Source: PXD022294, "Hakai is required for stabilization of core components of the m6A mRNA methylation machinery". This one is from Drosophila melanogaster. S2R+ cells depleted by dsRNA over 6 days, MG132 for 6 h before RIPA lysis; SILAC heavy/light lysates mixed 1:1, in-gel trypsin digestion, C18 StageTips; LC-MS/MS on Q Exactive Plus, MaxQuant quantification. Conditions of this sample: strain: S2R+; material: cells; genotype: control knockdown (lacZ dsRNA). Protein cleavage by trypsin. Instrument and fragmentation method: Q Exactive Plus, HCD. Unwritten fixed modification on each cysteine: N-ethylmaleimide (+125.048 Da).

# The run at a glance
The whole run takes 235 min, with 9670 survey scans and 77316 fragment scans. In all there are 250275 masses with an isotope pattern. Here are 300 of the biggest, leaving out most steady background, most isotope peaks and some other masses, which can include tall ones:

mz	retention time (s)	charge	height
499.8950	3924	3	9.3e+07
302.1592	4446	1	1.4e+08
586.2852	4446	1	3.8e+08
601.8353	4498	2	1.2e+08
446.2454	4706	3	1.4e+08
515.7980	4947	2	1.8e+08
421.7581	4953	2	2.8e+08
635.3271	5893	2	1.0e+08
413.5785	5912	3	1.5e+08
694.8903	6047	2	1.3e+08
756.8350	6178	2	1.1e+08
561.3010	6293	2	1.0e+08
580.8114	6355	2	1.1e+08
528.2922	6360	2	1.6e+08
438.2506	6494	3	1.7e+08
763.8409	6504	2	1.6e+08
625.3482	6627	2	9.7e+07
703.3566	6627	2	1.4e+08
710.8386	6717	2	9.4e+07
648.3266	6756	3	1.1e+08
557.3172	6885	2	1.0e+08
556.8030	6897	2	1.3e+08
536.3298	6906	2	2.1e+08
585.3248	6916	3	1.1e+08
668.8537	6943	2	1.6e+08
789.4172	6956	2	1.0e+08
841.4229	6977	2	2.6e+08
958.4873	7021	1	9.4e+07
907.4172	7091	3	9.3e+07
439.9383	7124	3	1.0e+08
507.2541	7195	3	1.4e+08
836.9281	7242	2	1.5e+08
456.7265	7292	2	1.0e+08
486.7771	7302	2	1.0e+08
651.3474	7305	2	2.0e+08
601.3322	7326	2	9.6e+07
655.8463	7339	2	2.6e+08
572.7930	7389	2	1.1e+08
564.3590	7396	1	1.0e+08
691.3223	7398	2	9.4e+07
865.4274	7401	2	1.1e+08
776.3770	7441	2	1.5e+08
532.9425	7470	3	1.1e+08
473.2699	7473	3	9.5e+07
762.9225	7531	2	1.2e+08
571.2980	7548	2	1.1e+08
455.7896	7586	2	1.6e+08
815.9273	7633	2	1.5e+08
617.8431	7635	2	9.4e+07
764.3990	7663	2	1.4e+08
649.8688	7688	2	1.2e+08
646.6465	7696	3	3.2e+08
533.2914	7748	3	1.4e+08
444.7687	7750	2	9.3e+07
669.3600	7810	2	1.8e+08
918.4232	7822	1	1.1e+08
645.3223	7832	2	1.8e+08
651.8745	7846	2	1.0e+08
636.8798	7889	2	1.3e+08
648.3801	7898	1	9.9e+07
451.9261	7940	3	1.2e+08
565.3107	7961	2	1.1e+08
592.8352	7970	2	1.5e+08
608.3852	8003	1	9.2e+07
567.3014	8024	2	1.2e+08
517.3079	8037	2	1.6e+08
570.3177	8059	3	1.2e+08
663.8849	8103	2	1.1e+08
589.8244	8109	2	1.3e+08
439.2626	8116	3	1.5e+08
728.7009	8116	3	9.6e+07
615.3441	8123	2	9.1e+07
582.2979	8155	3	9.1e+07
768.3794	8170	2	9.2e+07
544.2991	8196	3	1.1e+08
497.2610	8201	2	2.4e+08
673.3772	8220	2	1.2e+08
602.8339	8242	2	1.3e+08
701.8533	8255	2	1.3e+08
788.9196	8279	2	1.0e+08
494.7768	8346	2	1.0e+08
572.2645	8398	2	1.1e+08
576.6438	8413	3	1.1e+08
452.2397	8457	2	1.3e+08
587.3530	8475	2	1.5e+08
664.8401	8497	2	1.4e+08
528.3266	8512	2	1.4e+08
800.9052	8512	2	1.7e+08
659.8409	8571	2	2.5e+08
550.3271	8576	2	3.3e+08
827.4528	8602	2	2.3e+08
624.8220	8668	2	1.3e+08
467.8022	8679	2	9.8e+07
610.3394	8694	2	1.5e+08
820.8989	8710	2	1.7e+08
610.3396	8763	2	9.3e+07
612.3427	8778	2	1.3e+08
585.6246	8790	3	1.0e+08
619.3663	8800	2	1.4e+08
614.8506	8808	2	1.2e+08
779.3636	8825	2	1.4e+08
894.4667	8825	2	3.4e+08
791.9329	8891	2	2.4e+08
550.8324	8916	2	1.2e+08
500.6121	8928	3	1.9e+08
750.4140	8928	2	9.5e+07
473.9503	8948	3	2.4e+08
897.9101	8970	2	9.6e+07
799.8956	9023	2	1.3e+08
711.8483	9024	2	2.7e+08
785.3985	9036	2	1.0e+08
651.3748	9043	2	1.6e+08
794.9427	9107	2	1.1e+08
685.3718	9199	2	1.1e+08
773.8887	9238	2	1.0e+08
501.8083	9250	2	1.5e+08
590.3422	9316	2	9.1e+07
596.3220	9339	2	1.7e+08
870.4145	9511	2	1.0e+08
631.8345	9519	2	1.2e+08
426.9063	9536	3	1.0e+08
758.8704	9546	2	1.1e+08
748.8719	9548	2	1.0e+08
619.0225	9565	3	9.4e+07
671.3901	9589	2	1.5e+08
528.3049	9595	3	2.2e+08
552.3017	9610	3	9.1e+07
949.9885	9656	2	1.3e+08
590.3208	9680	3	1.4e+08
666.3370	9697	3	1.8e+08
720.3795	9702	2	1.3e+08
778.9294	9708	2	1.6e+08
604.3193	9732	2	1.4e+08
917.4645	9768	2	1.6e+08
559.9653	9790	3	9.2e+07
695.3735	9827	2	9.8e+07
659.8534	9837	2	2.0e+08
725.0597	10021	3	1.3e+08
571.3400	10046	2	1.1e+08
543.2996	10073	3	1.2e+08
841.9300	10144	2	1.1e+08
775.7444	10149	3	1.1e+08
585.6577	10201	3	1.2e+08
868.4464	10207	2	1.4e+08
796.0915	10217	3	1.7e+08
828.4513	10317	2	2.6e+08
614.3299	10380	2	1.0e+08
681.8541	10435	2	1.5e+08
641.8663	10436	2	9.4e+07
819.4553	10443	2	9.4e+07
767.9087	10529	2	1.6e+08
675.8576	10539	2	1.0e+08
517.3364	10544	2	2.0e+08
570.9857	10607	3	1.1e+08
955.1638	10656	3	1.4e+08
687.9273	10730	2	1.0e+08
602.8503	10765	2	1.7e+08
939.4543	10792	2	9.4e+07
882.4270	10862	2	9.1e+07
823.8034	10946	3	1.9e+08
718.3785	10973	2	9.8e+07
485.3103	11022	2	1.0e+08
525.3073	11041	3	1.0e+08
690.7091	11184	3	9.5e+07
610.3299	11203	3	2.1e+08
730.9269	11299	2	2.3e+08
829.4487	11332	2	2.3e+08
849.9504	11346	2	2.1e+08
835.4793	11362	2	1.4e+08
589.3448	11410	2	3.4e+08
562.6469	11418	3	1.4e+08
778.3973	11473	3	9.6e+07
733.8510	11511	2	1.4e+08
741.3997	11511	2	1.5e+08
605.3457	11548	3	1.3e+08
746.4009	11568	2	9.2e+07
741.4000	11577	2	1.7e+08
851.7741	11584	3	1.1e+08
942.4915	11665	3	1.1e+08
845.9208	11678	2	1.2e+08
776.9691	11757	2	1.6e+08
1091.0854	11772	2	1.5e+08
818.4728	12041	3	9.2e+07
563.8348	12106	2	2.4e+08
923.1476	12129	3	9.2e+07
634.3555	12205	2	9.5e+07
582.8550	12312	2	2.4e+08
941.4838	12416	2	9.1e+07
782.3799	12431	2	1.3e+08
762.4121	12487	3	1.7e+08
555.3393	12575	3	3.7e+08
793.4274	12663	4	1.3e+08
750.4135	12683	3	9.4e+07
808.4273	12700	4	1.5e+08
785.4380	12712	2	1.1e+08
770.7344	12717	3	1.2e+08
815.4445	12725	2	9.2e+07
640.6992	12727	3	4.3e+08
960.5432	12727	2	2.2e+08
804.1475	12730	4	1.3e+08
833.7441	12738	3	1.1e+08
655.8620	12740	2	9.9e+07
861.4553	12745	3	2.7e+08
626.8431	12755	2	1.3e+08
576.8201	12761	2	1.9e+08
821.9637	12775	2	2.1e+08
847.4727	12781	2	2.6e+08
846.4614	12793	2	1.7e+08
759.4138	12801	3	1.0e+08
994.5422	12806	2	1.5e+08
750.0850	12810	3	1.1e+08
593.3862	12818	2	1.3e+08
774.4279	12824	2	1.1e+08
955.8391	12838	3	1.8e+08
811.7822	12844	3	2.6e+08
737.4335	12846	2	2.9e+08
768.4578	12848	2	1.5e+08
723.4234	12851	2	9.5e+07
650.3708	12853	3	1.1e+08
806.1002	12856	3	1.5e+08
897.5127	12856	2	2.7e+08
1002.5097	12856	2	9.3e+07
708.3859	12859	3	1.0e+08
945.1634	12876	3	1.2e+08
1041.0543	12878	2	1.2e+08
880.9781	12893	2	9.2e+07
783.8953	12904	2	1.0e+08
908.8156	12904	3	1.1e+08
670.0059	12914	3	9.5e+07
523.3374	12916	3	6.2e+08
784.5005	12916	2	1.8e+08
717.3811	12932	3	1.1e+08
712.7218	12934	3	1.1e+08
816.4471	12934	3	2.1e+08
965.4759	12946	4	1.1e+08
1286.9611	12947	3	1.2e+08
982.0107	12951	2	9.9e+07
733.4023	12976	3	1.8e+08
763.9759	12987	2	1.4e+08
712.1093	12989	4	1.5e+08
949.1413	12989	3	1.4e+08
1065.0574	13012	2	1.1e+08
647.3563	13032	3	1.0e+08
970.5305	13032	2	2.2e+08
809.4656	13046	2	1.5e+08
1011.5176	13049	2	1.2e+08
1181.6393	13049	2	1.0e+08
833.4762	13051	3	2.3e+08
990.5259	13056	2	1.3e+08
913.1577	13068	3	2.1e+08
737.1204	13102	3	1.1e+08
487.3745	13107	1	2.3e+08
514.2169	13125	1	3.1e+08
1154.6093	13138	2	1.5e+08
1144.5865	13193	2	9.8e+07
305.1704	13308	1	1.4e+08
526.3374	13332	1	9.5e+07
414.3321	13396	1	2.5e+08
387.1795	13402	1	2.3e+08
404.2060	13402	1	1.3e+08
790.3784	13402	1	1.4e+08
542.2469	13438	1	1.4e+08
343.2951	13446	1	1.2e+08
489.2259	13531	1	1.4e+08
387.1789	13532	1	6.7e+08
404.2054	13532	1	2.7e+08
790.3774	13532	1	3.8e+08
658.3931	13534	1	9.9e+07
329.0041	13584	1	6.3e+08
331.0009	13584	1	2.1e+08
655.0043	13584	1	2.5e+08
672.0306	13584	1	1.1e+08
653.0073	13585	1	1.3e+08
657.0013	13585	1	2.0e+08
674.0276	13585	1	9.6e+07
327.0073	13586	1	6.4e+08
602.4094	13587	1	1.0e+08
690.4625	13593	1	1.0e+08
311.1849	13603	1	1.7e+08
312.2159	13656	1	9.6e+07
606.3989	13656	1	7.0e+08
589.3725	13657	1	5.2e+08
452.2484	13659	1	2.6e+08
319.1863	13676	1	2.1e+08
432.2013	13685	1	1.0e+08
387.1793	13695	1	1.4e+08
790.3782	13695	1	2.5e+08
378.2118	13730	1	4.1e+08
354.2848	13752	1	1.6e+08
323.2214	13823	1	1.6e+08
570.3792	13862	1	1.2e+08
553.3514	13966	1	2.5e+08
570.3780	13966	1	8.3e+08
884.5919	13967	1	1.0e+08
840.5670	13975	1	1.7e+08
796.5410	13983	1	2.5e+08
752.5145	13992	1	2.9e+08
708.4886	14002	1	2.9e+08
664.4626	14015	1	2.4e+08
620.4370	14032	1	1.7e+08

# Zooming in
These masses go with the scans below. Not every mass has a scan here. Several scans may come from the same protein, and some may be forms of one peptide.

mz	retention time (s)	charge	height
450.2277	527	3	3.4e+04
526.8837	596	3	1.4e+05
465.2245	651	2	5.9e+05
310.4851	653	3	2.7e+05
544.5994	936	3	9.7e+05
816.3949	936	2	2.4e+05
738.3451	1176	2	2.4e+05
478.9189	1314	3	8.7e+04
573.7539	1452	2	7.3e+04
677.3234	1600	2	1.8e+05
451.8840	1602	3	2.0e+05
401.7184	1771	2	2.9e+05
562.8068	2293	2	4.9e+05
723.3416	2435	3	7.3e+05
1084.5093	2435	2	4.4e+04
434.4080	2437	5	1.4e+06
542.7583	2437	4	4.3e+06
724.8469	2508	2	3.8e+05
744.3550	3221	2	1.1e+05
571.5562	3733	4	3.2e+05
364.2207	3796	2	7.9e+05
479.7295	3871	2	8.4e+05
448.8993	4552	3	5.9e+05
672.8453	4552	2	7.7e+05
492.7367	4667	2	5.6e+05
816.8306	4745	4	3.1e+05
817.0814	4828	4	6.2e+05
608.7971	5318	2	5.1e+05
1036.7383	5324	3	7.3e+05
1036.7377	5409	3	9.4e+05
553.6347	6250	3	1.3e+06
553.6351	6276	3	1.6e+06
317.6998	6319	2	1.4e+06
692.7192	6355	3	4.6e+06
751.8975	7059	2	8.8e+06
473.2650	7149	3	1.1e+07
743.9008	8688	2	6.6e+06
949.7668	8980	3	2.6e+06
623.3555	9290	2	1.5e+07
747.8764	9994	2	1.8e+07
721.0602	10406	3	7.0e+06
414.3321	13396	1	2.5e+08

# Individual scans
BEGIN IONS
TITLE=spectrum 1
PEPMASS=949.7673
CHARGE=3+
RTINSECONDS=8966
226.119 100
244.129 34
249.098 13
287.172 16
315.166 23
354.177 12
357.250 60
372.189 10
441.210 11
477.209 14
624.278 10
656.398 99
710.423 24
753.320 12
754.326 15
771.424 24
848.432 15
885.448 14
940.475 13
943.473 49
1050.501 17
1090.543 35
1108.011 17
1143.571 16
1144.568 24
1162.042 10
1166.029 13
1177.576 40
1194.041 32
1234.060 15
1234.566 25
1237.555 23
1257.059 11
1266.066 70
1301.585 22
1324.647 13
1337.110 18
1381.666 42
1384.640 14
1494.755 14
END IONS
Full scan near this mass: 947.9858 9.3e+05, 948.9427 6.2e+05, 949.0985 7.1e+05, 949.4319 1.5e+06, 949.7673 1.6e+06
Assignments: y3 at 357.250, y6 at 656.398, y7 at 771.424, y9 at 943.473, y10 at 1090.543, y11 at 1177.576, y12 at 1324.647, y13 at 1381.666, y14 at 1494.755, y16++ at 885.448, y19++ at 1050.501, y20++ at 1108.011, y22++ at 1194.041, y23++ at 1237.555, y24++ at 1266.066, y25++ at 1301.585, y26++ at 1337.110, b3 at 244.129, b4 at 315.166, b5 at 372.189, y22-CH4SO++ at 1162.042, y24-CH4SO++ at 1234.060, y24-H2O++ at 1257.059, b3-H2O at 226.119, b5-H2O at 354.177, b6-H2O at 441.210, a4 at 287.172, y24-CH4SO++ 13C at 1234.566
Ranking:
* ATAAGSGDDSQDM[+15.9949]KLGFSFGDDPTTPLK at M+2, 0.99

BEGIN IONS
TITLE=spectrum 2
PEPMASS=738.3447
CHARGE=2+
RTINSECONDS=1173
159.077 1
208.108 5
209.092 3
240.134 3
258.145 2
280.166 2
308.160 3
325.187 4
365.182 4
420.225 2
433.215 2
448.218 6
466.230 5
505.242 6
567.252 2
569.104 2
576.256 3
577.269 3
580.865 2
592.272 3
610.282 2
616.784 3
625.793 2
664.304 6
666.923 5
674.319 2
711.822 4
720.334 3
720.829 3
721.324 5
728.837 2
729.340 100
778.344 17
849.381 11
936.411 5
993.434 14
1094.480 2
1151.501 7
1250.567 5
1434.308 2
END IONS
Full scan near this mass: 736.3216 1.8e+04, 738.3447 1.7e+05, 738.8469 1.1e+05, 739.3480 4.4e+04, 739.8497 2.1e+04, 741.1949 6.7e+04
Assignments: y5 at 433.215, y7 at 577.269, y8 at 664.304, y9 at 721.324, y10 at 778.344, y11 at 849.381, y12 at 936.411, y13 at 993.434, y14 at 1094.480, y15 at 1151.501, y15++ at 576.256, y16 at 1250.567, y16++ at 625.793, y17++ at 674.319, b3 at 325.187, y15-H2O++ at 567.252, y16-H2O++ at 616.784, b2-H2O at 208.108, b2-NH3 at 209.092, b3-NH3 at 308.160, b4-NH3 at 365.182, b5-NH3 at 466.230, b7-NH3 at 610.282, precursor-H2O++ at 729.340, int GT at 159.077, int VGT-H2O at 240.134, int VGT at 258.145
Ranking:
* QPVGTGSAGGSGSGGSGR, 0.99

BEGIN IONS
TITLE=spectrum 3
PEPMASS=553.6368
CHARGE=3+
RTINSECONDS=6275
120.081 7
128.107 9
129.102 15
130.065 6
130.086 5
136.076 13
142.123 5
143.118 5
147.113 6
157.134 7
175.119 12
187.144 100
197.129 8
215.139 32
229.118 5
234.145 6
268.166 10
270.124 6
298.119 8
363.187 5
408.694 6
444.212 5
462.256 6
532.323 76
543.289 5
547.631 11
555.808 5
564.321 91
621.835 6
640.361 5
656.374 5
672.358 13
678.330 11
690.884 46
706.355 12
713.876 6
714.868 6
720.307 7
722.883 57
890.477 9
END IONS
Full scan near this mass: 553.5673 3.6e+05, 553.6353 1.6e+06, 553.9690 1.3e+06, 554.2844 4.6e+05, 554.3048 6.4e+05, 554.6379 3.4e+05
Assignments: y1 at 175.119, y9++ at 564.321, y10++ at 621.835, y11++ at 672.358, y12++ at 722.883, b2 at 215.139, y9-CH4SO++ at 532.323, y9-NH3++ at 555.808, y11-CH4SO++ at 640.361, y12-CH4SO++ at 690.884, y12-H2O++ at 713.876, b2-H2O at 197.129, a2 at 187.144, precursor-H2O+++ at 547.631
Ranking:
* TLTTDPM[+15.9949]PTQILRR, 0.85

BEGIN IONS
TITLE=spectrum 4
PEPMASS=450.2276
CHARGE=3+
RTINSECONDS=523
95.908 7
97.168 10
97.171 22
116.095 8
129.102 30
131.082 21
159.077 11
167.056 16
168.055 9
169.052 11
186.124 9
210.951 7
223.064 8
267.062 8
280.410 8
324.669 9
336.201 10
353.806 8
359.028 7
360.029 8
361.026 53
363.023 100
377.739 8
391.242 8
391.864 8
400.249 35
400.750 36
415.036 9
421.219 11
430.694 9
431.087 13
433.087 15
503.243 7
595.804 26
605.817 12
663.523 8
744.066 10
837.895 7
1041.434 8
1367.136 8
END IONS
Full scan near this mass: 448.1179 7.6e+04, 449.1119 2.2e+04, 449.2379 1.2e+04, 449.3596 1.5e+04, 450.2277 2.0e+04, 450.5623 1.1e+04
Assignments: y2++ at 131.082, y6++ at 324.669, y9++ at 503.243, y11++ at 595.804, y12+++ at 421.219, b2 at 159.077, y1-H2O at 129.102
Ranking:
* SAGKVEEDKSGNK, 0.60

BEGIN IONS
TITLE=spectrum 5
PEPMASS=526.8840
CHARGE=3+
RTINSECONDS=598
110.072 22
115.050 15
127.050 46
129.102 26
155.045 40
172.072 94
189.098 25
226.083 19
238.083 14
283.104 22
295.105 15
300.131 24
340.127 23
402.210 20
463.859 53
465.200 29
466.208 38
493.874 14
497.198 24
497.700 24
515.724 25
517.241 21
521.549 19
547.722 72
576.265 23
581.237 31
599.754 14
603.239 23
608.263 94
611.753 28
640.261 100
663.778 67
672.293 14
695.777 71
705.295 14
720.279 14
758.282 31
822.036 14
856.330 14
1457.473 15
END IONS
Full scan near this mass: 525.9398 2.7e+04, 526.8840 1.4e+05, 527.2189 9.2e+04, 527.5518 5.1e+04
Assignments: y4 at 466.208, y5 at 581.237, y7 at 856.330, y8++ at 497.198, y9++ at 547.722, y10++ at 611.753, y11++ at 640.261, b2 at 172.072, b3 at 300.131, y4-CH4SO at 402.210, y5-CH4SO at 517.241, y8-CH4SO++ at 465.200, y9-CH4SO++ at 515.724, y10-NH3++ at 603.239, y11-CH4SO++ at 608.263, y12-NH3++ at 695.777, b2-NH3 at 155.045, b3-NH3 at 283.104, b4-NH3 at 340.127, imm. H at 110.072, y8++ 13C at 497.700
Ranking:
* GNQGQTHM[+15.9949]QDSM[+15.9949]GR, 0.99

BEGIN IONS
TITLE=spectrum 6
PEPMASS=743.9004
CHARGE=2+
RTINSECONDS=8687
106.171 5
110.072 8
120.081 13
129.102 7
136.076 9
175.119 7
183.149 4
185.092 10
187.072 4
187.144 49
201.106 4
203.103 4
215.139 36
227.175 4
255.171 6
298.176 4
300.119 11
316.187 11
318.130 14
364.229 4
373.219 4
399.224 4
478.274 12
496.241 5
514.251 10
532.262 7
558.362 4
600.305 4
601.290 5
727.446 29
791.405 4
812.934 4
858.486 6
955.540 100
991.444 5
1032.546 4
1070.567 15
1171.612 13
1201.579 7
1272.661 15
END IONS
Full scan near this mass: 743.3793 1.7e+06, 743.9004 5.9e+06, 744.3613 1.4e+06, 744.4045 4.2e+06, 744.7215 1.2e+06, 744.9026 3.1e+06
Relative to scan 3, this peptide measures about 172.10 Da lighter. The peaks in common include scan 3's b2 and y1. Moved by the same mass, divided by the ion's charge: scan 3's y9++ to 478.274 (y8++ here).
Assignments: y1 at 175.119, y6 at 727.446, y6++ at 364.229, y7 at 858.486, y8 at 955.540, y8++ at 478.274, y9 at 1070.567, y10 at 1171.612, y11 at 1272.661, b2 at 215.139, b3 at 316.187, b5 at 532.262, b3-H2O at 298.176, b4-H2O at 399.224, b5-H2O at 514.251, a2 at 187.144, int TT-H2O at 185.092, int TT at 203.103, int IL at 227.175, int TTD-H2O at 300.119, int TTD at 318.130
Ranking:
* TLTTDPMPTQILR, 0.99

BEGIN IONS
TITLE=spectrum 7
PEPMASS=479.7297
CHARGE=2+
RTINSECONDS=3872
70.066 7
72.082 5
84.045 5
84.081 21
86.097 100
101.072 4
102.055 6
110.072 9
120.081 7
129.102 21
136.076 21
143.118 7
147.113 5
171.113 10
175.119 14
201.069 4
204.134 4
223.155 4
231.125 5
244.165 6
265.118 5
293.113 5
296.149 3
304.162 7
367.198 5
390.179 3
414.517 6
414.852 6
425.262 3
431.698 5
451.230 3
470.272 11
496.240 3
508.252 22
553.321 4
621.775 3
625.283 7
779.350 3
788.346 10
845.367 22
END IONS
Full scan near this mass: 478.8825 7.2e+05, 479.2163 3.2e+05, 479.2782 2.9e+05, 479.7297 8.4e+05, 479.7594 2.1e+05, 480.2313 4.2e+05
Assignments: y1 at 147.113, y2 at 204.134, y3 at 367.198, y4 at 496.240, y5 at 625.283, y6 at 788.346, y7 at 845.367, b2 at 171.113, y1-H2O at 129.102, a2 at 143.118, int YE-CO at 265.118, int YE at 293.113, imm. E-H2O at 84.045, imm. K-NH3 at 84.081, imm. L/I at 86.097, imm. E at 102.055, imm. Y at 136.076
Ranking:
* LGYEEYGK, 0.99

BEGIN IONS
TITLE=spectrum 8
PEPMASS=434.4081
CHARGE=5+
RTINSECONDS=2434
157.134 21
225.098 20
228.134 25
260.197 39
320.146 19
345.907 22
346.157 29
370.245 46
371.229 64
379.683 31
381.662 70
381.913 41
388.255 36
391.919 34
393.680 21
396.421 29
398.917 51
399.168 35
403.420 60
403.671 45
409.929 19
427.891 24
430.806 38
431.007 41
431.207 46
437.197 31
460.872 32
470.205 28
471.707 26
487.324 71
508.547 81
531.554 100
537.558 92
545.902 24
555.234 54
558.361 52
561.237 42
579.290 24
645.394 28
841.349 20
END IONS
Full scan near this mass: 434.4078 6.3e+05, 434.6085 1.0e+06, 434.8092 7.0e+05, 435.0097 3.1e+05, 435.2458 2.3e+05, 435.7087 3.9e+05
Assignments: y2 at 260.197, y3 at 388.255, y4 at 487.324, y5 at 558.361, y6 at 645.394, b5++ at 320.146, b6++ at 393.680, b7++ at 437.197, b12+++ at 470.205, b13+++ at 508.547, b14+++ at 537.558, b15++ at 841.349, b15+++ at 561.237, y3-H2O at 370.245, y3-NH3 at 371.229, b8-H2O++ at 471.707, precursor-H2O^5 at 430.806, precursor-NH3^5 at 431.007, int SH at 225.098, int VQ at 228.134, precursor-NH3^5 13C at 431.207
Ranking:
* HREESFSSSHSHDSAVQIK, 0.99

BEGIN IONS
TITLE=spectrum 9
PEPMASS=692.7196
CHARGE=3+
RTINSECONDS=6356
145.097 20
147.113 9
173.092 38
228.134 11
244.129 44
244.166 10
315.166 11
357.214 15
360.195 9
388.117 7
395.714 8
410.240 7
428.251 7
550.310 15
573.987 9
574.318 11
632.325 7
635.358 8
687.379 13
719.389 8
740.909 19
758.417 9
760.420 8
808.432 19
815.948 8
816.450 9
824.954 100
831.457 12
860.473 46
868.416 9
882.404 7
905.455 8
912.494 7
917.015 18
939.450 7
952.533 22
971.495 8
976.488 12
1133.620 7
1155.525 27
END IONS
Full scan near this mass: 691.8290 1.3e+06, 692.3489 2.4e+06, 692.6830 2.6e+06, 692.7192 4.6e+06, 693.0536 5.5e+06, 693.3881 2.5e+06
Assignments: y1 at 147.113, y5 at 632.325, y6 at 760.420, y7 at 831.457, y13++ at 740.909, y15++ at 824.954, y16++ at 860.473, y17++ at 917.015, y18++ at 952.533, y18+++ at 635.358, b2 at 173.092, b3 at 244.129, b4 at 357.214, b5 at 428.251, y15-H2O++ at 815.948, b5-H2O at 410.240, a2 at 145.097, int AKD at 315.166, y15-H2O++ 13C at 816.450
Ranking:
* TAALAPAHNTALLAKDELQK, 0.90
Probable second peptide in the scan: HGLVGTATAYQAM[+15.9949]AAQAAAQK, 3+, precursor 692.35. Ions: y7 at 687.379, y8 at 758.417, b9 at 808.432, y9 at 905.455, b10 at 971.495, y10 at 976.488

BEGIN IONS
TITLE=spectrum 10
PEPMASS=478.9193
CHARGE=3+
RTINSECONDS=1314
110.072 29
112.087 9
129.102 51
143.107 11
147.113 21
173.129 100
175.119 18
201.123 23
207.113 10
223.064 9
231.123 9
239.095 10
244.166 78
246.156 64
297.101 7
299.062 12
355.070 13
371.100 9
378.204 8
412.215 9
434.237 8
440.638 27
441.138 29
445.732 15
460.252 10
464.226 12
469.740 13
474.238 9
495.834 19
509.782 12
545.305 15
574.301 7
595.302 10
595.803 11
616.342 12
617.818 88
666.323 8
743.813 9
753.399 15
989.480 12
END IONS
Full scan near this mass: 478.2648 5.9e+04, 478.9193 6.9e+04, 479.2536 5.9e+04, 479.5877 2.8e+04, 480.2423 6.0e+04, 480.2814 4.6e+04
Assignments: y1 at 175.119, y2 at 246.156, y5 at 545.305, y6 at 616.342, y7 at 753.399, y9++ at 509.782, y10++ at 574.301, y11++ at 617.818, y11+++ at 412.215, b2 at 201.123, b8++ at 445.732, b11++ at 595.302, a2 at 173.129, imm. H at 110.072, imm. R-NH3 at 112.087, b11++ 13C at 595.803
Ranking:
* SISEKHHAALDAR, 0.99

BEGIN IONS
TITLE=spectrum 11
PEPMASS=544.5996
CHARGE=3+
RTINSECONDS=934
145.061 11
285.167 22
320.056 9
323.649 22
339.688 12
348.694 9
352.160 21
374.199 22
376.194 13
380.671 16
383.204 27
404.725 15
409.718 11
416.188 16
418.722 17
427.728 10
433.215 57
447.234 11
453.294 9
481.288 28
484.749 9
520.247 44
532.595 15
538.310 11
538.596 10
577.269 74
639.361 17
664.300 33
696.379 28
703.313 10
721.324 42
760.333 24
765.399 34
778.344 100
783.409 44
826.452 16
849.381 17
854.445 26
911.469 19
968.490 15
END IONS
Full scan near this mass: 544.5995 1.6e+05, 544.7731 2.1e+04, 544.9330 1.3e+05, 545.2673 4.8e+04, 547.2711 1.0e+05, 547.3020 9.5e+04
Against scan 2, the neutral mass is about 156.10 Da heavier. The peaks in common include scan 2's y5, y7, y8, y9, y10 and y11. Moved by the same mass: that scan's b3 to 481.288 (b4 here).
Assignments: y4 at 376.194, y5 at 433.215, y6 at 520.247, y7 at 577.269, y8 at 664.300, y9 at 721.324, y10 at 778.344, y11 at 849.381, b2 at 285.167, b4 at 481.288, b5 at 538.310, b6 at 639.361, b7 at 696.379, b7++ at 348.694, b8 at 783.409, b9 at 854.445, b9++ at 427.728, b10 at 911.469, b11 at 968.490, b11++ at 484.749, y5-NH3 at 416.188, y8-H2O++ at 323.649, y9-H2O at 703.313, y9-H2O++ at 352.160, y10-H2O at 760.333, y10-H2O++ at 380.671, b7-H2O++ at 339.688, b8-H2O at 765.399, b8-H2O++ at 383.204, b9-H2O++ at 418.722, b10-H2O++ at 447.234, a4 at 453.294, a9 at 826.452, precursor-H2O+++ at 538.596, int GS at 145.061
Ranking:
* RQPVGTGSAGGSGSGGSGR, 0.99

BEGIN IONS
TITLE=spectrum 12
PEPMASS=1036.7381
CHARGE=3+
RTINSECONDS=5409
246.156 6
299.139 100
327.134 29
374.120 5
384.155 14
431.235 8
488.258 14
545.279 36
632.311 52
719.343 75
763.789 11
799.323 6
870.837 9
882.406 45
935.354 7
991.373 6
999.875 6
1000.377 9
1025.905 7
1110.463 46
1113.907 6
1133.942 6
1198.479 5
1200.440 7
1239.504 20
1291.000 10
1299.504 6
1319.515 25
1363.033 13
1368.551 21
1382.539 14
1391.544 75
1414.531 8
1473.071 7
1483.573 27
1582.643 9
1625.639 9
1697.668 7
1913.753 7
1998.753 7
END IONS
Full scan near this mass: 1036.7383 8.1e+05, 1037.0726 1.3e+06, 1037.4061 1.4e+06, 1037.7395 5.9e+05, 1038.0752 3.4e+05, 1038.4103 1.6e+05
Assignments: y2 at 246.156, y5 at 431.235, y6 at 488.258, y7 at 545.279, y8 at 632.311, y9 at 719.343, y10 at 882.406, y11 at 1110.463, y12 at 1239.504, y13 at 1368.551, y14 at 1483.573, y15 at 1582.643, y16 at 1697.668, y18 at 1913.753, y19++ at 1025.905, y21++ at 1133.942, y24++ at 1291.000, y25++ at 1319.515, y26++ at 1363.033, y27++ at 1391.544, y28++ at 1473.071, b2 at 327.134, b3 at 384.155, b14++ at 763.789, b15 at 1625.639, b16++ at 870.837, b17++ at 935.354, b18 at 1998.753, b18++ at 999.875, b19++ at 1113.907, y27-H2O++ at 1382.539, b18-NH3++ at 991.373, a2 at 299.139, int DEE at 374.120, b18++ 13C at 1000.377
Ranking:
* YYGSGGEQSEHSEDVDEECYSSGGGGAAR, 0.99

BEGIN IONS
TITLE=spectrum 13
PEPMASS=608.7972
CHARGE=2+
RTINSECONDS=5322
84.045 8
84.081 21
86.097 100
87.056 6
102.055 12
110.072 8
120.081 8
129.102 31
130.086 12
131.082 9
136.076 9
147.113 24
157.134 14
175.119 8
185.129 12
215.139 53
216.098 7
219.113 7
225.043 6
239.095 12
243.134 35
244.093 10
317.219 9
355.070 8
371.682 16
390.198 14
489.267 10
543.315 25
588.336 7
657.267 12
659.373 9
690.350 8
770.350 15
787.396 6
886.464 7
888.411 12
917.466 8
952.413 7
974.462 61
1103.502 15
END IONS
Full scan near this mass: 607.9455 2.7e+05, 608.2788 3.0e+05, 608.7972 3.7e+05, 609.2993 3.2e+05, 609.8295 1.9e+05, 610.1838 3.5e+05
Assignments: y1 at 147.113, y4 at 390.198, y5 at 489.267, y6 at 588.336, y7 at 659.373, y9 at 974.462, y10 at 1103.502, b2 at 243.134, y1-H2O at 129.102, y1-NH3 at 130.086, a2 at 215.139, int GGE at 244.093, imm. E-H2O at 84.045, imm. K-NH3 at 84.081, imm. L/I at 86.097, imm. E at 102.055
Ranking:
* IESCAVVGGEK, 0.99

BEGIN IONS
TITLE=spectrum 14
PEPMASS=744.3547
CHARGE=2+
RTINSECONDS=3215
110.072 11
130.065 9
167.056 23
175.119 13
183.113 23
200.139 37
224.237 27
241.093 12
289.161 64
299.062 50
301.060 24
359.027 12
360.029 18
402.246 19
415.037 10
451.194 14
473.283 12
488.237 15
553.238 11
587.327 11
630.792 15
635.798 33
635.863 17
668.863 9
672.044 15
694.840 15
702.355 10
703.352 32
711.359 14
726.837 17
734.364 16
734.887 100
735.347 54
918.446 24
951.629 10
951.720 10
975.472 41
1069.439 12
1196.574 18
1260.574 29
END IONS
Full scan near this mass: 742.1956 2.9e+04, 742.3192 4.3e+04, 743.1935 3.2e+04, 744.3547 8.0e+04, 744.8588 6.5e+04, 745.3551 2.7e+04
Assignments: y1 at 175.119, y3 at 289.161, y4 at 402.246, y5 at 473.283, y6 at 587.327, y7 at 734.364, y9 at 918.446, y10 at 975.472, y10++ at 488.237, y14 at 1260.574, y14++ at 630.792, y14-CH4SO at 1196.574, b7-NH3 at 553.238, b12-NH3 at 1069.439, a2 at 200.139, precursor-H2O++ at 735.347
Ranking:
* QVGGGNGPSM[+15.9949]NALGGR, 0.99

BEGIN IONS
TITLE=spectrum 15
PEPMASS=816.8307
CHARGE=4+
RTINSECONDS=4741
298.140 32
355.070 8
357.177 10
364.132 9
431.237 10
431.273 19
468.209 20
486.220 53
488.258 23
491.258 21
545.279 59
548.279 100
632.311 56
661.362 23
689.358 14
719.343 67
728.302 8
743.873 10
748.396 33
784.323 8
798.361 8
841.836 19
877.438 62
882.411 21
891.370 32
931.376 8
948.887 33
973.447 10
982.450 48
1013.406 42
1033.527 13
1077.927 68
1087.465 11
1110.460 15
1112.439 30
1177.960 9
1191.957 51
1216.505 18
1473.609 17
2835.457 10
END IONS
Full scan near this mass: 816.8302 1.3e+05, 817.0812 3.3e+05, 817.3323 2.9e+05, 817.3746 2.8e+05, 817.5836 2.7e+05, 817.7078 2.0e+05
Against scan 12, this peptide measures about 156.10 Da heavier. Shared peaks include that scan's y5, y6, y7, y8, y9, y10 and y11. Moved by the same mass, divided by the ion's charge: scan 12's b14++ to 841.836 (b15++ here), b16++ to 948.887 (b17++ here), b17++ to 1013.406 (b18++ here), b18++ to 1077.927 (b19++ here), b19++ to 1191.957 (b20++ here).
Assignments: y5 at 431.237, y6 at 488.258, y7 at 545.279, y8 at 632.311, y9 at 719.343, y10 at 882.411, y11 at 1110.460, b14++ at 784.323, b15++ at 841.836, b16++ at 891.370, b17++ at 948.887, b18++ at 1013.406, b19++ at 1077.927, b20++ at 1191.957
Ranking:
* RYYGSGGEQSEHSEDVDEECYSSGGGGAAR, 0.90

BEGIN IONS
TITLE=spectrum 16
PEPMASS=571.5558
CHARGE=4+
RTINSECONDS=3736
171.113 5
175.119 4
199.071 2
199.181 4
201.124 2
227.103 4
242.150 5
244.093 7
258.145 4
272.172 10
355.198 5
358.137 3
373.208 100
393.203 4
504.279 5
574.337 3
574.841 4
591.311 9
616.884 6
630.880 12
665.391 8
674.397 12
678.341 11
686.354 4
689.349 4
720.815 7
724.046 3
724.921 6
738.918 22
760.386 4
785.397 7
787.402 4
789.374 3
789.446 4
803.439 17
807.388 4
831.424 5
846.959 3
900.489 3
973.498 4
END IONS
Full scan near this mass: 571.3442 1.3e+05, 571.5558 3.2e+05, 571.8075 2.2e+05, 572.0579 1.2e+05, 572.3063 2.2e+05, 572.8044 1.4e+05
Assignments: y4 at 504.279, y5 at 591.311, y6 at 678.341, y7 at 807.388, y18+++ at 686.354, y19+++ at 724.046, b10++ at 574.337, b11++ at 630.880, b12++ at 674.397, b13++ at 738.918, b14++ at 803.439, b15++ at 846.959, y2-NH3 at 258.145, y7-H2O at 789.374, b12-H2O++ at 665.391, a2 at 199.181
Ranking:
* ILQRPARQPSLSEESSTQQK, 0.90
Probable second peptide in the scan: VAAAAAADAEVGK, 2+, precursor 572.30. Ions: b2 at 171.113, b3 at 242.150, y7 at 689.349, y8 at 760.386, y9 at 831.424, y11 at 973.498

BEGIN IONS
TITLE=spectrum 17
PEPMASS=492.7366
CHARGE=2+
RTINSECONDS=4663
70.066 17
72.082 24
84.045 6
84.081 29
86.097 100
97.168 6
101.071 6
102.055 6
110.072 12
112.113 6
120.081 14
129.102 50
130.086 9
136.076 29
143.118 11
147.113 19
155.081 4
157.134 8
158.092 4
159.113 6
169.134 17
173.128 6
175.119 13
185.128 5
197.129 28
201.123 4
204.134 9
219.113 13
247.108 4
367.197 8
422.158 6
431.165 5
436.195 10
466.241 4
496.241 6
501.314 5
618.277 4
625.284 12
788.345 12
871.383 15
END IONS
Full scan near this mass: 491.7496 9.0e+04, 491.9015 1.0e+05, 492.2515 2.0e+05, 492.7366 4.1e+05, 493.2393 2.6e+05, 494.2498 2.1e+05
Assignments: none made
Ranking: not identified

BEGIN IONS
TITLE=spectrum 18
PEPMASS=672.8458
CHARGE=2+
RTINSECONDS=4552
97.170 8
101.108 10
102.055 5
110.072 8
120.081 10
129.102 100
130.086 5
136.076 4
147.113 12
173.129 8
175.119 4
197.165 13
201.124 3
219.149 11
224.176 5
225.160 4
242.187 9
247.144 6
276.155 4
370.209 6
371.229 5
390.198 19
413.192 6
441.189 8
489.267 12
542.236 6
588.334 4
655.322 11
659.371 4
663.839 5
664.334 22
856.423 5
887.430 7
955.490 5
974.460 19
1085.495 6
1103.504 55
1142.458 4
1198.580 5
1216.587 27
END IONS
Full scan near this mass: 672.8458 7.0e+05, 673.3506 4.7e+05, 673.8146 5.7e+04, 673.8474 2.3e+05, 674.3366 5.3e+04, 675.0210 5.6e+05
Compared with scan 13, this peptide measures about 128.10 Da heavier. Shared peaks include scan 13's y1, y4, y5, y6, y7, y9 and y10. Shifted by that mass: scan 13's b2 to 371.229 (b3 here).
Assignments: y1 at 147.113, y2 at 276.155, y4 at 390.198, y5 at 489.267, y6 at 588.334, y7 at 659.371, y8 at 887.430, y9 at 974.460, y10 at 1103.504, y11 at 1216.587, b2 at 242.187, b3 at 371.229, b7 at 856.423, b8 at 955.490, b11 at 1198.580, y1-H2O at 129.102, y1-NH3 at 130.086, y10-H2O at 1085.495, b2-H2O at 224.176, b2-NH3 at 225.160, a1 at 101.108, precursor-H2O++ at 663.839, precursor-NH3++ at 664.334, imm. E at 102.055
Ranking:
* KIESCAVVGGEK, 0.99

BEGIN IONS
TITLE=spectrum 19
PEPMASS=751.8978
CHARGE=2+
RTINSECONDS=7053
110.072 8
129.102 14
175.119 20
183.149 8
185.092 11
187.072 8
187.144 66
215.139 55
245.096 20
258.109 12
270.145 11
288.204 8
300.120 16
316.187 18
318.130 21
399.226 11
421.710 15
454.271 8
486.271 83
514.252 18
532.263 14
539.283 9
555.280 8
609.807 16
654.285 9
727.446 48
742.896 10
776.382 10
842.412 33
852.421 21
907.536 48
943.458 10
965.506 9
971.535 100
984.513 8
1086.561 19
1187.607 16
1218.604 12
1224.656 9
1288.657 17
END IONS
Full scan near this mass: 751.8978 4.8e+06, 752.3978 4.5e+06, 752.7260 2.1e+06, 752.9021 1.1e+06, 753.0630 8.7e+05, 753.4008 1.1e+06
Compared with scan 6, the neutral mass is about 15.99 Da heavier. Shared peaks include that scan's b2, b3, b5, y1 and y6. Moved by the same mass, divided by the ion's charge: scan 6's y8 to 971.535, y8++ to 486.271, y9 to 1086.561, y10 to 1187.607, y11 to 1288.657.
Assignments: y1 at 175.119, y2 at 288.204, y6 at 727.446, y8 at 971.535, y8++ at 486.271, y9 at 1086.561, y10 at 1187.607, y11 at 1288.657, b2 at 215.139, b3 at 316.187, b5 at 532.263, y8-CH4SO at 907.536, y8-CH4SO++ at 454.271, y11-CH4SO at 1224.656, b4-H2O at 399.226, b5-H2O at 514.252, a2 at 187.144, precursor-H2O++ at 742.896, int PM[+15.9949] at 245.096, int TTD-H2O at 300.120, int TTD at 318.130
Ranking:
* TLTTDPM[+15.9949]PTQILR, 0.99

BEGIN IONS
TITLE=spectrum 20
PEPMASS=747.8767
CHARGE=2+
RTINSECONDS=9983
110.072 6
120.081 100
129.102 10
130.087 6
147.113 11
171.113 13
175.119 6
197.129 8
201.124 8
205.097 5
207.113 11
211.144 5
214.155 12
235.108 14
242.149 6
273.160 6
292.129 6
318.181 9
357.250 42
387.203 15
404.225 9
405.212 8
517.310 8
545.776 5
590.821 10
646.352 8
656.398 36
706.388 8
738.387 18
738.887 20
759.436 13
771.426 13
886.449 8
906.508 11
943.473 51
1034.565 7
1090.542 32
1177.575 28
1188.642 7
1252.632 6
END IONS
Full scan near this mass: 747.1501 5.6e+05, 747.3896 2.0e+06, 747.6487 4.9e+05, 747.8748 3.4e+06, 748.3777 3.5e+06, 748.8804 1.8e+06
Assignments: y1 at 147.113, y3 at 357.250, y6 at 656.398, y7 at 771.426, y8 at 886.449, y9 at 943.473, y10 at 1090.542, y10++ at 545.776, y11 at 1177.575, b2 at 171.113, b3 at 318.181, b4 at 405.212, y1-H2O at 129.102, y1-NH3 at 130.087, b4-H2O at 387.203, int GF at 205.097, int FS-CO at 207.113, int PL at 211.144, int FS at 235.108, int GFS at 292.129, imm. F at 120.081
Ranking:
* LGFSFGDDPTTPLK, 0.99

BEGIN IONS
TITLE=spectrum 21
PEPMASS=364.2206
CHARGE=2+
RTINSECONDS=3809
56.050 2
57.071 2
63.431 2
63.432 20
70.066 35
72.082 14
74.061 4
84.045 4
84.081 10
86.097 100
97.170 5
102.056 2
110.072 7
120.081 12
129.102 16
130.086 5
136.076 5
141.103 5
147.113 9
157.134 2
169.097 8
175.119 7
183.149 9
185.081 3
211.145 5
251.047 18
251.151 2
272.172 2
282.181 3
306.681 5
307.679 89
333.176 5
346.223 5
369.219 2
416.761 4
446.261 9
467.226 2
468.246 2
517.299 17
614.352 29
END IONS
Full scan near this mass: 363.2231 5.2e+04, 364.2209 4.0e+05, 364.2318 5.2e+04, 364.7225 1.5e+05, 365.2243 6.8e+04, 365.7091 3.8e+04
Assignments: y1 at 147.113, y3 at 333.176, y4 at 446.261, y5 at 517.299, y6 at 614.352, y6++ at 307.679, b2 at 211.145, b3 at 282.181, y1-H2O at 129.102, y1-NH3 at 130.086, a2 at 183.149, int PA-CO at 141.103, int PA at 169.097, int PAIGE at 468.246, imm. P at 70.066, imm. E-H2O at 84.045, imm. K-NH3 at 84.081, imm. L/I at 86.097, imm. E at 102.056
Ranking:
* LPAIGEK, 0.98

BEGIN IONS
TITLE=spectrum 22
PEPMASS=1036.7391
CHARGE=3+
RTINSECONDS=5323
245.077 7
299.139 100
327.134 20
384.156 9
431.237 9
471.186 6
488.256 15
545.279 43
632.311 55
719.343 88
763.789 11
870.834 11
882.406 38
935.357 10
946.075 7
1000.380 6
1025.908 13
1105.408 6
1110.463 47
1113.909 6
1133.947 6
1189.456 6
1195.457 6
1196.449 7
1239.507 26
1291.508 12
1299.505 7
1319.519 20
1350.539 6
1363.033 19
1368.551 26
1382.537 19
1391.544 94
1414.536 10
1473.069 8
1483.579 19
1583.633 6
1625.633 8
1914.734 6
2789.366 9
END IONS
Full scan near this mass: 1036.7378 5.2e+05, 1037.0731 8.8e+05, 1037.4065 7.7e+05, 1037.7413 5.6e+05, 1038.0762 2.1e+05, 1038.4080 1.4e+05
Same precursor as scan 12. Shared peaks include that scan's y13, y14, y19++, y21++, y25++, y26++, y27++ and y28++.
Assignments: y5 at 431.237, y6 at 488.256, y7 at 545.279, y8 at 632.311, y9 at 719.343, y10 at 882.406, y11 at 1110.463, y12 at 1239.507, y13 at 1368.551, y14 at 1483.579, y19++ at 1025.908, y21++ at 1133.947, y25++ at 1319.519, y26++ at 1363.033, y27++ at 1391.544, y28++ at 1473.069, b2 at 327.134, b3 at 384.156, b4 at 471.186, b11 at 1195.457, b14++ at 763.789, b15 at 1625.633, b16++ at 870.834, b17++ at 935.357, b19++ at 1113.909, y13-H2O at 1350.539, y22-NH3++ at 1189.456, y27-H2O++ at 1382.537, a2 at 299.139, int ED at 245.077
Ranking:
* YYGSGGEQSEHSEDVDEECYSSGGGGAAR, 0.99

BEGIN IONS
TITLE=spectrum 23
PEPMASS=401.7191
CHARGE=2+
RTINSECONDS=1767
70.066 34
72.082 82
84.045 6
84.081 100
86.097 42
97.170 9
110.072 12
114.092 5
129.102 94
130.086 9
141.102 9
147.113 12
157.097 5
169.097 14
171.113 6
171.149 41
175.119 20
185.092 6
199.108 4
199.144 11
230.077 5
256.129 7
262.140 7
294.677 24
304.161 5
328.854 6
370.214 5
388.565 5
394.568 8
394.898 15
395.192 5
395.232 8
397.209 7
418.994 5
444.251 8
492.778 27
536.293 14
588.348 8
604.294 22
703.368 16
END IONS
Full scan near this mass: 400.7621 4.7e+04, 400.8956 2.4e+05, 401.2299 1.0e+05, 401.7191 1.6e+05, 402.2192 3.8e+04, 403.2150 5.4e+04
Assignments: y1 at 147.113, y2 at 262.140, y5 at 604.294, y6 at 703.368, b2 at 199.144, y1-H2O at 129.102, y1-NH3 at 130.086, a2 at 171.149, imm. V at 72.082, imm. K-NH3 at 84.081, imm. L/I at 86.097
Ranking:
* VVDNIDK, 0.95

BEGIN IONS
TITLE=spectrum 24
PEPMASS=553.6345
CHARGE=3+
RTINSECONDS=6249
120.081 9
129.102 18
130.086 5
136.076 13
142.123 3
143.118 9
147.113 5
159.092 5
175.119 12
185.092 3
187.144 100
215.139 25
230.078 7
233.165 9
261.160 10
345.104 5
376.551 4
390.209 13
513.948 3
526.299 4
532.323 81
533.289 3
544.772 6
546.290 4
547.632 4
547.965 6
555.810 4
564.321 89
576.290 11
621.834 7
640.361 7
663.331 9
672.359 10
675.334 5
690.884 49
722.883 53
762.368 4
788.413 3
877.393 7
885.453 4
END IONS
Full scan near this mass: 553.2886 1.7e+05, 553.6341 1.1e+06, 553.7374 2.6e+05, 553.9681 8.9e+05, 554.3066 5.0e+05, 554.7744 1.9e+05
The same precursor as scan 3 and at about the same time. The peaks in common include scan 3's b2, y1, y9++, y10++, y11++ and y12++.
Assignments: y1 at 175.119, y9++ at 564.321, y10++ at 621.834, y11++ at 672.359, y12++ at 722.883, b2 at 215.139, y9-CH4SO++ at 532.323, y9-NH3++ at 555.810, y11-CH4SO++ at 640.361, y12-CH4SO++ at 690.884, a2 at 187.144, precursor-H2O+++ at 547.632, precursor-H2O+++ 13C at 547.965
Ranking:
* TLTTDPM[+15.9949]PTQILRR, 0.90

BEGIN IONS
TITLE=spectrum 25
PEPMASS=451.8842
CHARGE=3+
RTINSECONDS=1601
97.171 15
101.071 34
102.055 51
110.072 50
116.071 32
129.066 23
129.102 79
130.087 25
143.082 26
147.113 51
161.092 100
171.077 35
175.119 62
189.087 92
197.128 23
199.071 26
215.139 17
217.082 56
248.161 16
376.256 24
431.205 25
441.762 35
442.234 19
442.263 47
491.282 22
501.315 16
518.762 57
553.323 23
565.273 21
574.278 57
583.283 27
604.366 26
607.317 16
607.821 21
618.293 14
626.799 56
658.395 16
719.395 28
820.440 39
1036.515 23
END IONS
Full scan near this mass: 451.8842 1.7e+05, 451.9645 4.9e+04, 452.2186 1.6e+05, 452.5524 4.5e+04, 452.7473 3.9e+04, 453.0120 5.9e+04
Assignments: y1 at 147.113, y2 at 248.161, y3 at 376.256, y4 at 491.282, y5 at 604.366, y6 at 719.395, y7 at 820.440, y9 at 1036.515, y9++ at 518.762, y10++ at 583.283, y11++ at 626.799, b2 at 189.087, y1-H2O at 129.102, y1-NH3 at 130.087, y2-NH3++ at 116.071, y10-H2O++ at 574.278, b2-H2O at 171.077, a2 at 161.092, int SE-H2O at 199.071, int SE at 217.082, imm. E at 102.055
Ranking:
* TSESETDLDKTK, 0.99

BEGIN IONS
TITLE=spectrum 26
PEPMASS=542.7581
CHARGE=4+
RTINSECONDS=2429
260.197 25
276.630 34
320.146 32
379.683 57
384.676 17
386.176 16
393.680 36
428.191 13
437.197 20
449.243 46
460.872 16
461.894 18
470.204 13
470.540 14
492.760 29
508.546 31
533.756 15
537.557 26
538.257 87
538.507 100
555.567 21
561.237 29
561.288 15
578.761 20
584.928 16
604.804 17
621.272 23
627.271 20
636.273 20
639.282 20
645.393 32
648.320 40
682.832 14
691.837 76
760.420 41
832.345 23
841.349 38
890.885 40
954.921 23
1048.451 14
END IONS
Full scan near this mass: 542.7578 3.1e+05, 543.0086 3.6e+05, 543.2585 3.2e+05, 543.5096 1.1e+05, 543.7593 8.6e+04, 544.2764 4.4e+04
The same neutral mass as scan 8, in a different charge state and at about the same time. Recurring here: that scan's b7++, b12+++, b13+++, b14+++, b15++, b15+++, y2 and y6.
Assignments: y2 at 260.197, y6 at 645.393, y7 at 760.420, y8++ at 449.243, y9++ at 492.760, y10++ at 561.288, y11++ at 604.804, y12++ at 648.320, y13++ at 691.837, b4++ at 276.630, b5 at 639.282, b5++ at 320.146, b6++ at 393.680, b7++ at 437.197, b11++ at 636.273, b12+++ at 470.204, b13+++ at 508.546, b14+++ at 537.557, b15++ at 841.349, b15+++ at 561.237, b16++ at 890.885, b17++ at 954.921, y13-H2O++ at 682.832, b5-H2O at 621.272, b6-H2O++ at 384.676, b7-H2O++ at 428.191, b11-H2O++ at 627.271, b15-H2O++ at 832.345, precursor-H2O++++ at 538.257, precursor-NH3++++ at 538.507, b12+++ 13C at 470.540
Ranking:
* HREESFSSSHSHDSAVQIK, 0.99

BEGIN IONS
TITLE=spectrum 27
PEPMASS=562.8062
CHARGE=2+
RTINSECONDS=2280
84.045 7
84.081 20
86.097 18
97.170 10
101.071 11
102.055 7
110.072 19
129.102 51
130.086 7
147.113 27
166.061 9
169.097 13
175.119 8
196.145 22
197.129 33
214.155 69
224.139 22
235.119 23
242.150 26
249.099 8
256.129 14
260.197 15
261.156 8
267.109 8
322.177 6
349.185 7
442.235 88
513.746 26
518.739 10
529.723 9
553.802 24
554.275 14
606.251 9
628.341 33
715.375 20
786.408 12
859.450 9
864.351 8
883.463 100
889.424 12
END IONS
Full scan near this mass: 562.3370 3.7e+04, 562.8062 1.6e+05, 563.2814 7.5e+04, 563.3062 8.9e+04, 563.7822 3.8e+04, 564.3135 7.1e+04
Assignments: y1 at 147.113, y5 at 628.341, y6 at 715.375, y7 at 786.408, y8 at 883.463, y8++ at 442.235, b2 at 242.150, y1-H2O at 129.102, y1-NH3 at 130.086, y6-H2O++ at 349.185, b2-H2O at 224.139, b3-NH3 at 322.177, a1 at 101.071, a2 at 214.155, precursor-H2O++ at 553.802, int PA at 169.097, int PAS at 256.129, imm. Q-NH3 at 84.045, imm. K-NH3 at 84.081, imm. L/I at 86.097
Ranking:
* QLPASPQQQK, 0.99

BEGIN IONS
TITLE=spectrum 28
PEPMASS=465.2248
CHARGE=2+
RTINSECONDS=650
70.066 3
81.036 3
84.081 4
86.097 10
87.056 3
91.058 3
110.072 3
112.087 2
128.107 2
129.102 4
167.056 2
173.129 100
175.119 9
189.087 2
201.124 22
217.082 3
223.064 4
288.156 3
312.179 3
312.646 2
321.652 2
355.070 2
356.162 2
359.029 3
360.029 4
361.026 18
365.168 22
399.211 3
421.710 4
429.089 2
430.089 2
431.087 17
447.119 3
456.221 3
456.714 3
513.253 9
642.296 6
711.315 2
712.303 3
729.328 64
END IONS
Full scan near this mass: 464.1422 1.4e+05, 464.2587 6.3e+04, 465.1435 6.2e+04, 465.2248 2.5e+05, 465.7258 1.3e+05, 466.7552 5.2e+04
Assignments: y1 at 175.119, y2 at 312.179, y3 at 399.211, y4 at 513.253, y5 at 642.296, y5++ at 321.652, y6 at 729.328, y6++ at 365.168, y7++ at 421.710, b2 at 201.124, b3 at 288.156, y5-H2O++ at 312.646, y6-H2O at 711.315, y6-NH3 at 712.303, y6-H2O++ at 356.162, a2 at 173.129, precursor-H2O++ at 456.221, precursor-NH3++ at 456.714, int SE-CO at 189.087, int SE at 217.082, imm. L/I at 86.097, imm. N at 87.056, imm. H at 110.072, imm. R-NH3 at 112.087
Ranking:
* SISENSHR, 0.99

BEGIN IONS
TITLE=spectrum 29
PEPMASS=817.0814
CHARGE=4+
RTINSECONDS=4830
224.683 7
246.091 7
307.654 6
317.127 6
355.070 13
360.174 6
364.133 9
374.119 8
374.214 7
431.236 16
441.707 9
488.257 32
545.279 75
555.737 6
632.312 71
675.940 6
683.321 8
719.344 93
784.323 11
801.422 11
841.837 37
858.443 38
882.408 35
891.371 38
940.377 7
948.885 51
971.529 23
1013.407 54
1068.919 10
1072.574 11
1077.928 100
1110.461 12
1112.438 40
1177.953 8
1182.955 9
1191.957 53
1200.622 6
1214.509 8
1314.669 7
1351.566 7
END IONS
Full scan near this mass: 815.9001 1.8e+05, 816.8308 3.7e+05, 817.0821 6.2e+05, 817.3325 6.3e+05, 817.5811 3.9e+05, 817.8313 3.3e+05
Assignments: y4 at 374.214, y5 at 431.236, y6 at 488.257, y7 at 545.279, y8 at 632.312, y9 at 719.344, y9++ at 360.174, y10 at 882.408, y10++ at 441.707, y11 at 1110.461, y11++ at 555.737, b11 at 1214.509, b12 at 1351.566, b14++ at 784.323, b15++ at 841.837, b16++ at 891.371, b17++ at 948.885, b18++ at 1013.407, b18+++ at 675.940, b19++ at 1077.928, b20++ at 1191.957, y8-H2O++ at 307.654, b17-NH3++ at 940.377, b19-H2O++ at 1068.919, b20-H2O++ at 1182.955, int DEE at 374.119
Ranking:
* RYYGSGGEQSEHSEDVDEECYSSGGGGAAR at M+1, 0.99

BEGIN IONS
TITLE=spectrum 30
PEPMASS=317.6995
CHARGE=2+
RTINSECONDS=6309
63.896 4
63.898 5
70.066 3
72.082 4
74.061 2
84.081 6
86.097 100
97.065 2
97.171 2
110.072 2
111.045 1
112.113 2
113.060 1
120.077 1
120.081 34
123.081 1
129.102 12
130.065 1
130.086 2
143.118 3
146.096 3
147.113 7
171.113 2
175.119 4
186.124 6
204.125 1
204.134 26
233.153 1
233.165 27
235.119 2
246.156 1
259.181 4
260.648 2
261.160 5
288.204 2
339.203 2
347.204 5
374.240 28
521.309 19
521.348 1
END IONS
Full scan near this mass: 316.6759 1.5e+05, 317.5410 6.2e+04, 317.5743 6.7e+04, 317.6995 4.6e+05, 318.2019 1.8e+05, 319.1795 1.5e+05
Assignments: none made
Ranking: no confident match

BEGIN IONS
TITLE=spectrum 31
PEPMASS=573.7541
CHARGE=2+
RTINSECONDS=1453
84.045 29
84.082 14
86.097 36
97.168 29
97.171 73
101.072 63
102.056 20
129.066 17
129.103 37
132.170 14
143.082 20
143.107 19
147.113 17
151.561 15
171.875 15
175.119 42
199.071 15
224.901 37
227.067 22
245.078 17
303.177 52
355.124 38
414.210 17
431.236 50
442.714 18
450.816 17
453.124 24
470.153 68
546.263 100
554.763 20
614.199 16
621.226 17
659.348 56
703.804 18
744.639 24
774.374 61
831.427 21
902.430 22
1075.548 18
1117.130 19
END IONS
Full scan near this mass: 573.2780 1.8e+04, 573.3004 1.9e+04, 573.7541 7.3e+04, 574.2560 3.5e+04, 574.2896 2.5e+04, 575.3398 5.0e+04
Assignments: y1 at 175.119, y2 at 303.177, y3 at 431.236, y4 at 546.263, y5 at 659.348, y6 at 774.374, y7 at 902.430, b2 at 245.078, y3-NH3 at 414.210, y7-H2O++ at 442.714, b2-H2O at 227.067, b3-H2O at 355.124, b4-H2O at 470.153, a1 at 102.056, imm. E-H2O at 84.045, imm. L/I at 86.097, imm. Q at 101.072
Ranking:
* EDQDLDQQR, 0.99

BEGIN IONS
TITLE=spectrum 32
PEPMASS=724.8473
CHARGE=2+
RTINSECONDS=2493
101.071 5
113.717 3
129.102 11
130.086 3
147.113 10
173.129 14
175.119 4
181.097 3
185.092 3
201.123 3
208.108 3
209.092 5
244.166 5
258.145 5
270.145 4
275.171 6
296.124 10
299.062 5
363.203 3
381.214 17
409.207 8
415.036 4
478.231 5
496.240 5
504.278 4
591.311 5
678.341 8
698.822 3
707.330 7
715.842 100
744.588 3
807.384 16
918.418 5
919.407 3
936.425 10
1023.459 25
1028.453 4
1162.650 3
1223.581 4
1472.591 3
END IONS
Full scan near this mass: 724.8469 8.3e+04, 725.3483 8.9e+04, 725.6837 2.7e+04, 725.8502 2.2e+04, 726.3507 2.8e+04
Compared with scan 16, the neutral mass is about 834.51 Da lighter. Shared peaks include scan 16's y4, y5, y6 and y7.
Assignments: y1 at 147.113, y2 at 275.171, y4 at 504.278, y5 at 591.311, y6 at 678.341, y7 at 807.384, y8 at 936.425, y9 at 1023.459, y11 at 1223.581, y1-H2O at 129.102, y1-NH3 at 130.086, y2-NH3 at 258.145, y8-H2O at 918.418, y8-NH3 at 919.407, b2-H2O at 208.108, b2-NH3 at 209.092, b3-NH3 at 296.124, b4-NH3 at 409.207, b5-NH3 at 496.240, b10-H2O at 1028.453, a1 at 101.071, precursor-H2O++ at 715.842, int SL-CO at 173.129, int PS at 185.092, int SL at 201.123
Ranking:
* QPSLSEESSTQQK, 0.99

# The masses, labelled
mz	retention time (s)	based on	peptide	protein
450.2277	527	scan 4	SAGKVEEDKSGNK (uncertain)	nocte, if the peptide is right
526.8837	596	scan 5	GNQGQTHM[+15.9949]QDSM[+15.9949]GR	nocte
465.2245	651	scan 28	SISENSHR	nocte
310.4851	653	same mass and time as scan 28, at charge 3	SISENSHR	nocte
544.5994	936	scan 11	RQPVGTGSAGGSGSGGSGR	nocte
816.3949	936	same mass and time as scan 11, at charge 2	RQPVGTGSAGGSGSGGSGR	nocte
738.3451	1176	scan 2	QPVGTGSAGGSGSGGSGR	nocte
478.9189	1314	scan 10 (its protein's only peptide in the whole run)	SISEKHHAALDAR	baz (rests on one peptide)
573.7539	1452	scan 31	EDQDLDQQR	nocte
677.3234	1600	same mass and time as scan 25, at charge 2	TSESETDLDKTK	nocte
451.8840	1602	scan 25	TSESETDLDKTK	nocte
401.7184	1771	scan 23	VVDNIDK	nocte
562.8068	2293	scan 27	QLPASPQQQK	nocte
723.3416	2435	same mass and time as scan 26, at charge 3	HREESFSSSHSHDSAVQIK	nocte
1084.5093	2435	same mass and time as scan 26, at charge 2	HREESFSSSHSHDSAVQIK	nocte
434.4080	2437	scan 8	HREESFSSSHSHDSAVQIK	nocte
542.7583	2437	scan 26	HREESFSSSHSHDSAVQIK	nocte
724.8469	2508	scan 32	QPSLSEESSTQQK	nocte
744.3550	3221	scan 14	QVGGGNGPSM[+15.9949]NALGGR	nocte
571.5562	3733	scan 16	ILQRPARQPSLSEESSTQQK	nocte
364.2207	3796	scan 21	LPAIGEK	nocte
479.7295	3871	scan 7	LGYEEYGK	nocte
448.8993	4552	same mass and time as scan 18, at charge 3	KIESCAVVGGEK	nocte
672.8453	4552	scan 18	KIESCAVVGGEK	nocte
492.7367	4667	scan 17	unknown	-
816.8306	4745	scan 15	RYYGSGGEQSEHSEDVDEECYSSGGGGAAR	nocte
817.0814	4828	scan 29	RYYGSGGEQSEHSEDVDEECYSSGGGGAAR at M+1	nocte
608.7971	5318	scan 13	IESCAVVGGEK	nocte
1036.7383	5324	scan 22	YYGSGGEQSEHSEDVDEECYSSGGGGAAR	nocte
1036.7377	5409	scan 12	YYGSGGEQSEHSEDVDEECYSSGGGGAAR	nocte
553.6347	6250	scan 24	TLTTDPM[+15.9949]PTQILRR	nocte
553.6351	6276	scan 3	TLTTDPM[+15.9949]PTQILRR	nocte
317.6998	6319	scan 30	unknown	-
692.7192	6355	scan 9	TAALAPAHNTALLAKDELQK	nocte
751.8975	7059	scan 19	TLTTDPM[+15.9949]PTQILR	nocte
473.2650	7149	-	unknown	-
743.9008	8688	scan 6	TLTTDPMPTQILR	nocte
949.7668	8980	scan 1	ATAAGSGDDSQDM[+15.9949]KLGFSFGDDPTTPLK at M+2	nocte
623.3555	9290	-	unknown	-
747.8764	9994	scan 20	LGFSFGDDPTTPLK	nocte
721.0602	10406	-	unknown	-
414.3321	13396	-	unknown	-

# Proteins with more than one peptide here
- Scans 1, 2, 3, 5, 6, 7, 8, 9, 11, 12, 13, 14, 15, 16, 18, 19, 20, 21, 22, 23, 24, 25, 26, 27, 28, 29, 31 and 32: 23 peptides of LP18708p (nocte, Q9W2U7). These scans cover residues 909-917, 933-940, 973-1035, 1128-1157, 1206-1224, 1229-1236, 1240-1251, 1282-1301, 1340-1351, 1357-1363, 1438-1472, 2060-2073 and 2130-2145 of its 2309 residues. Scan 4 may belong here too.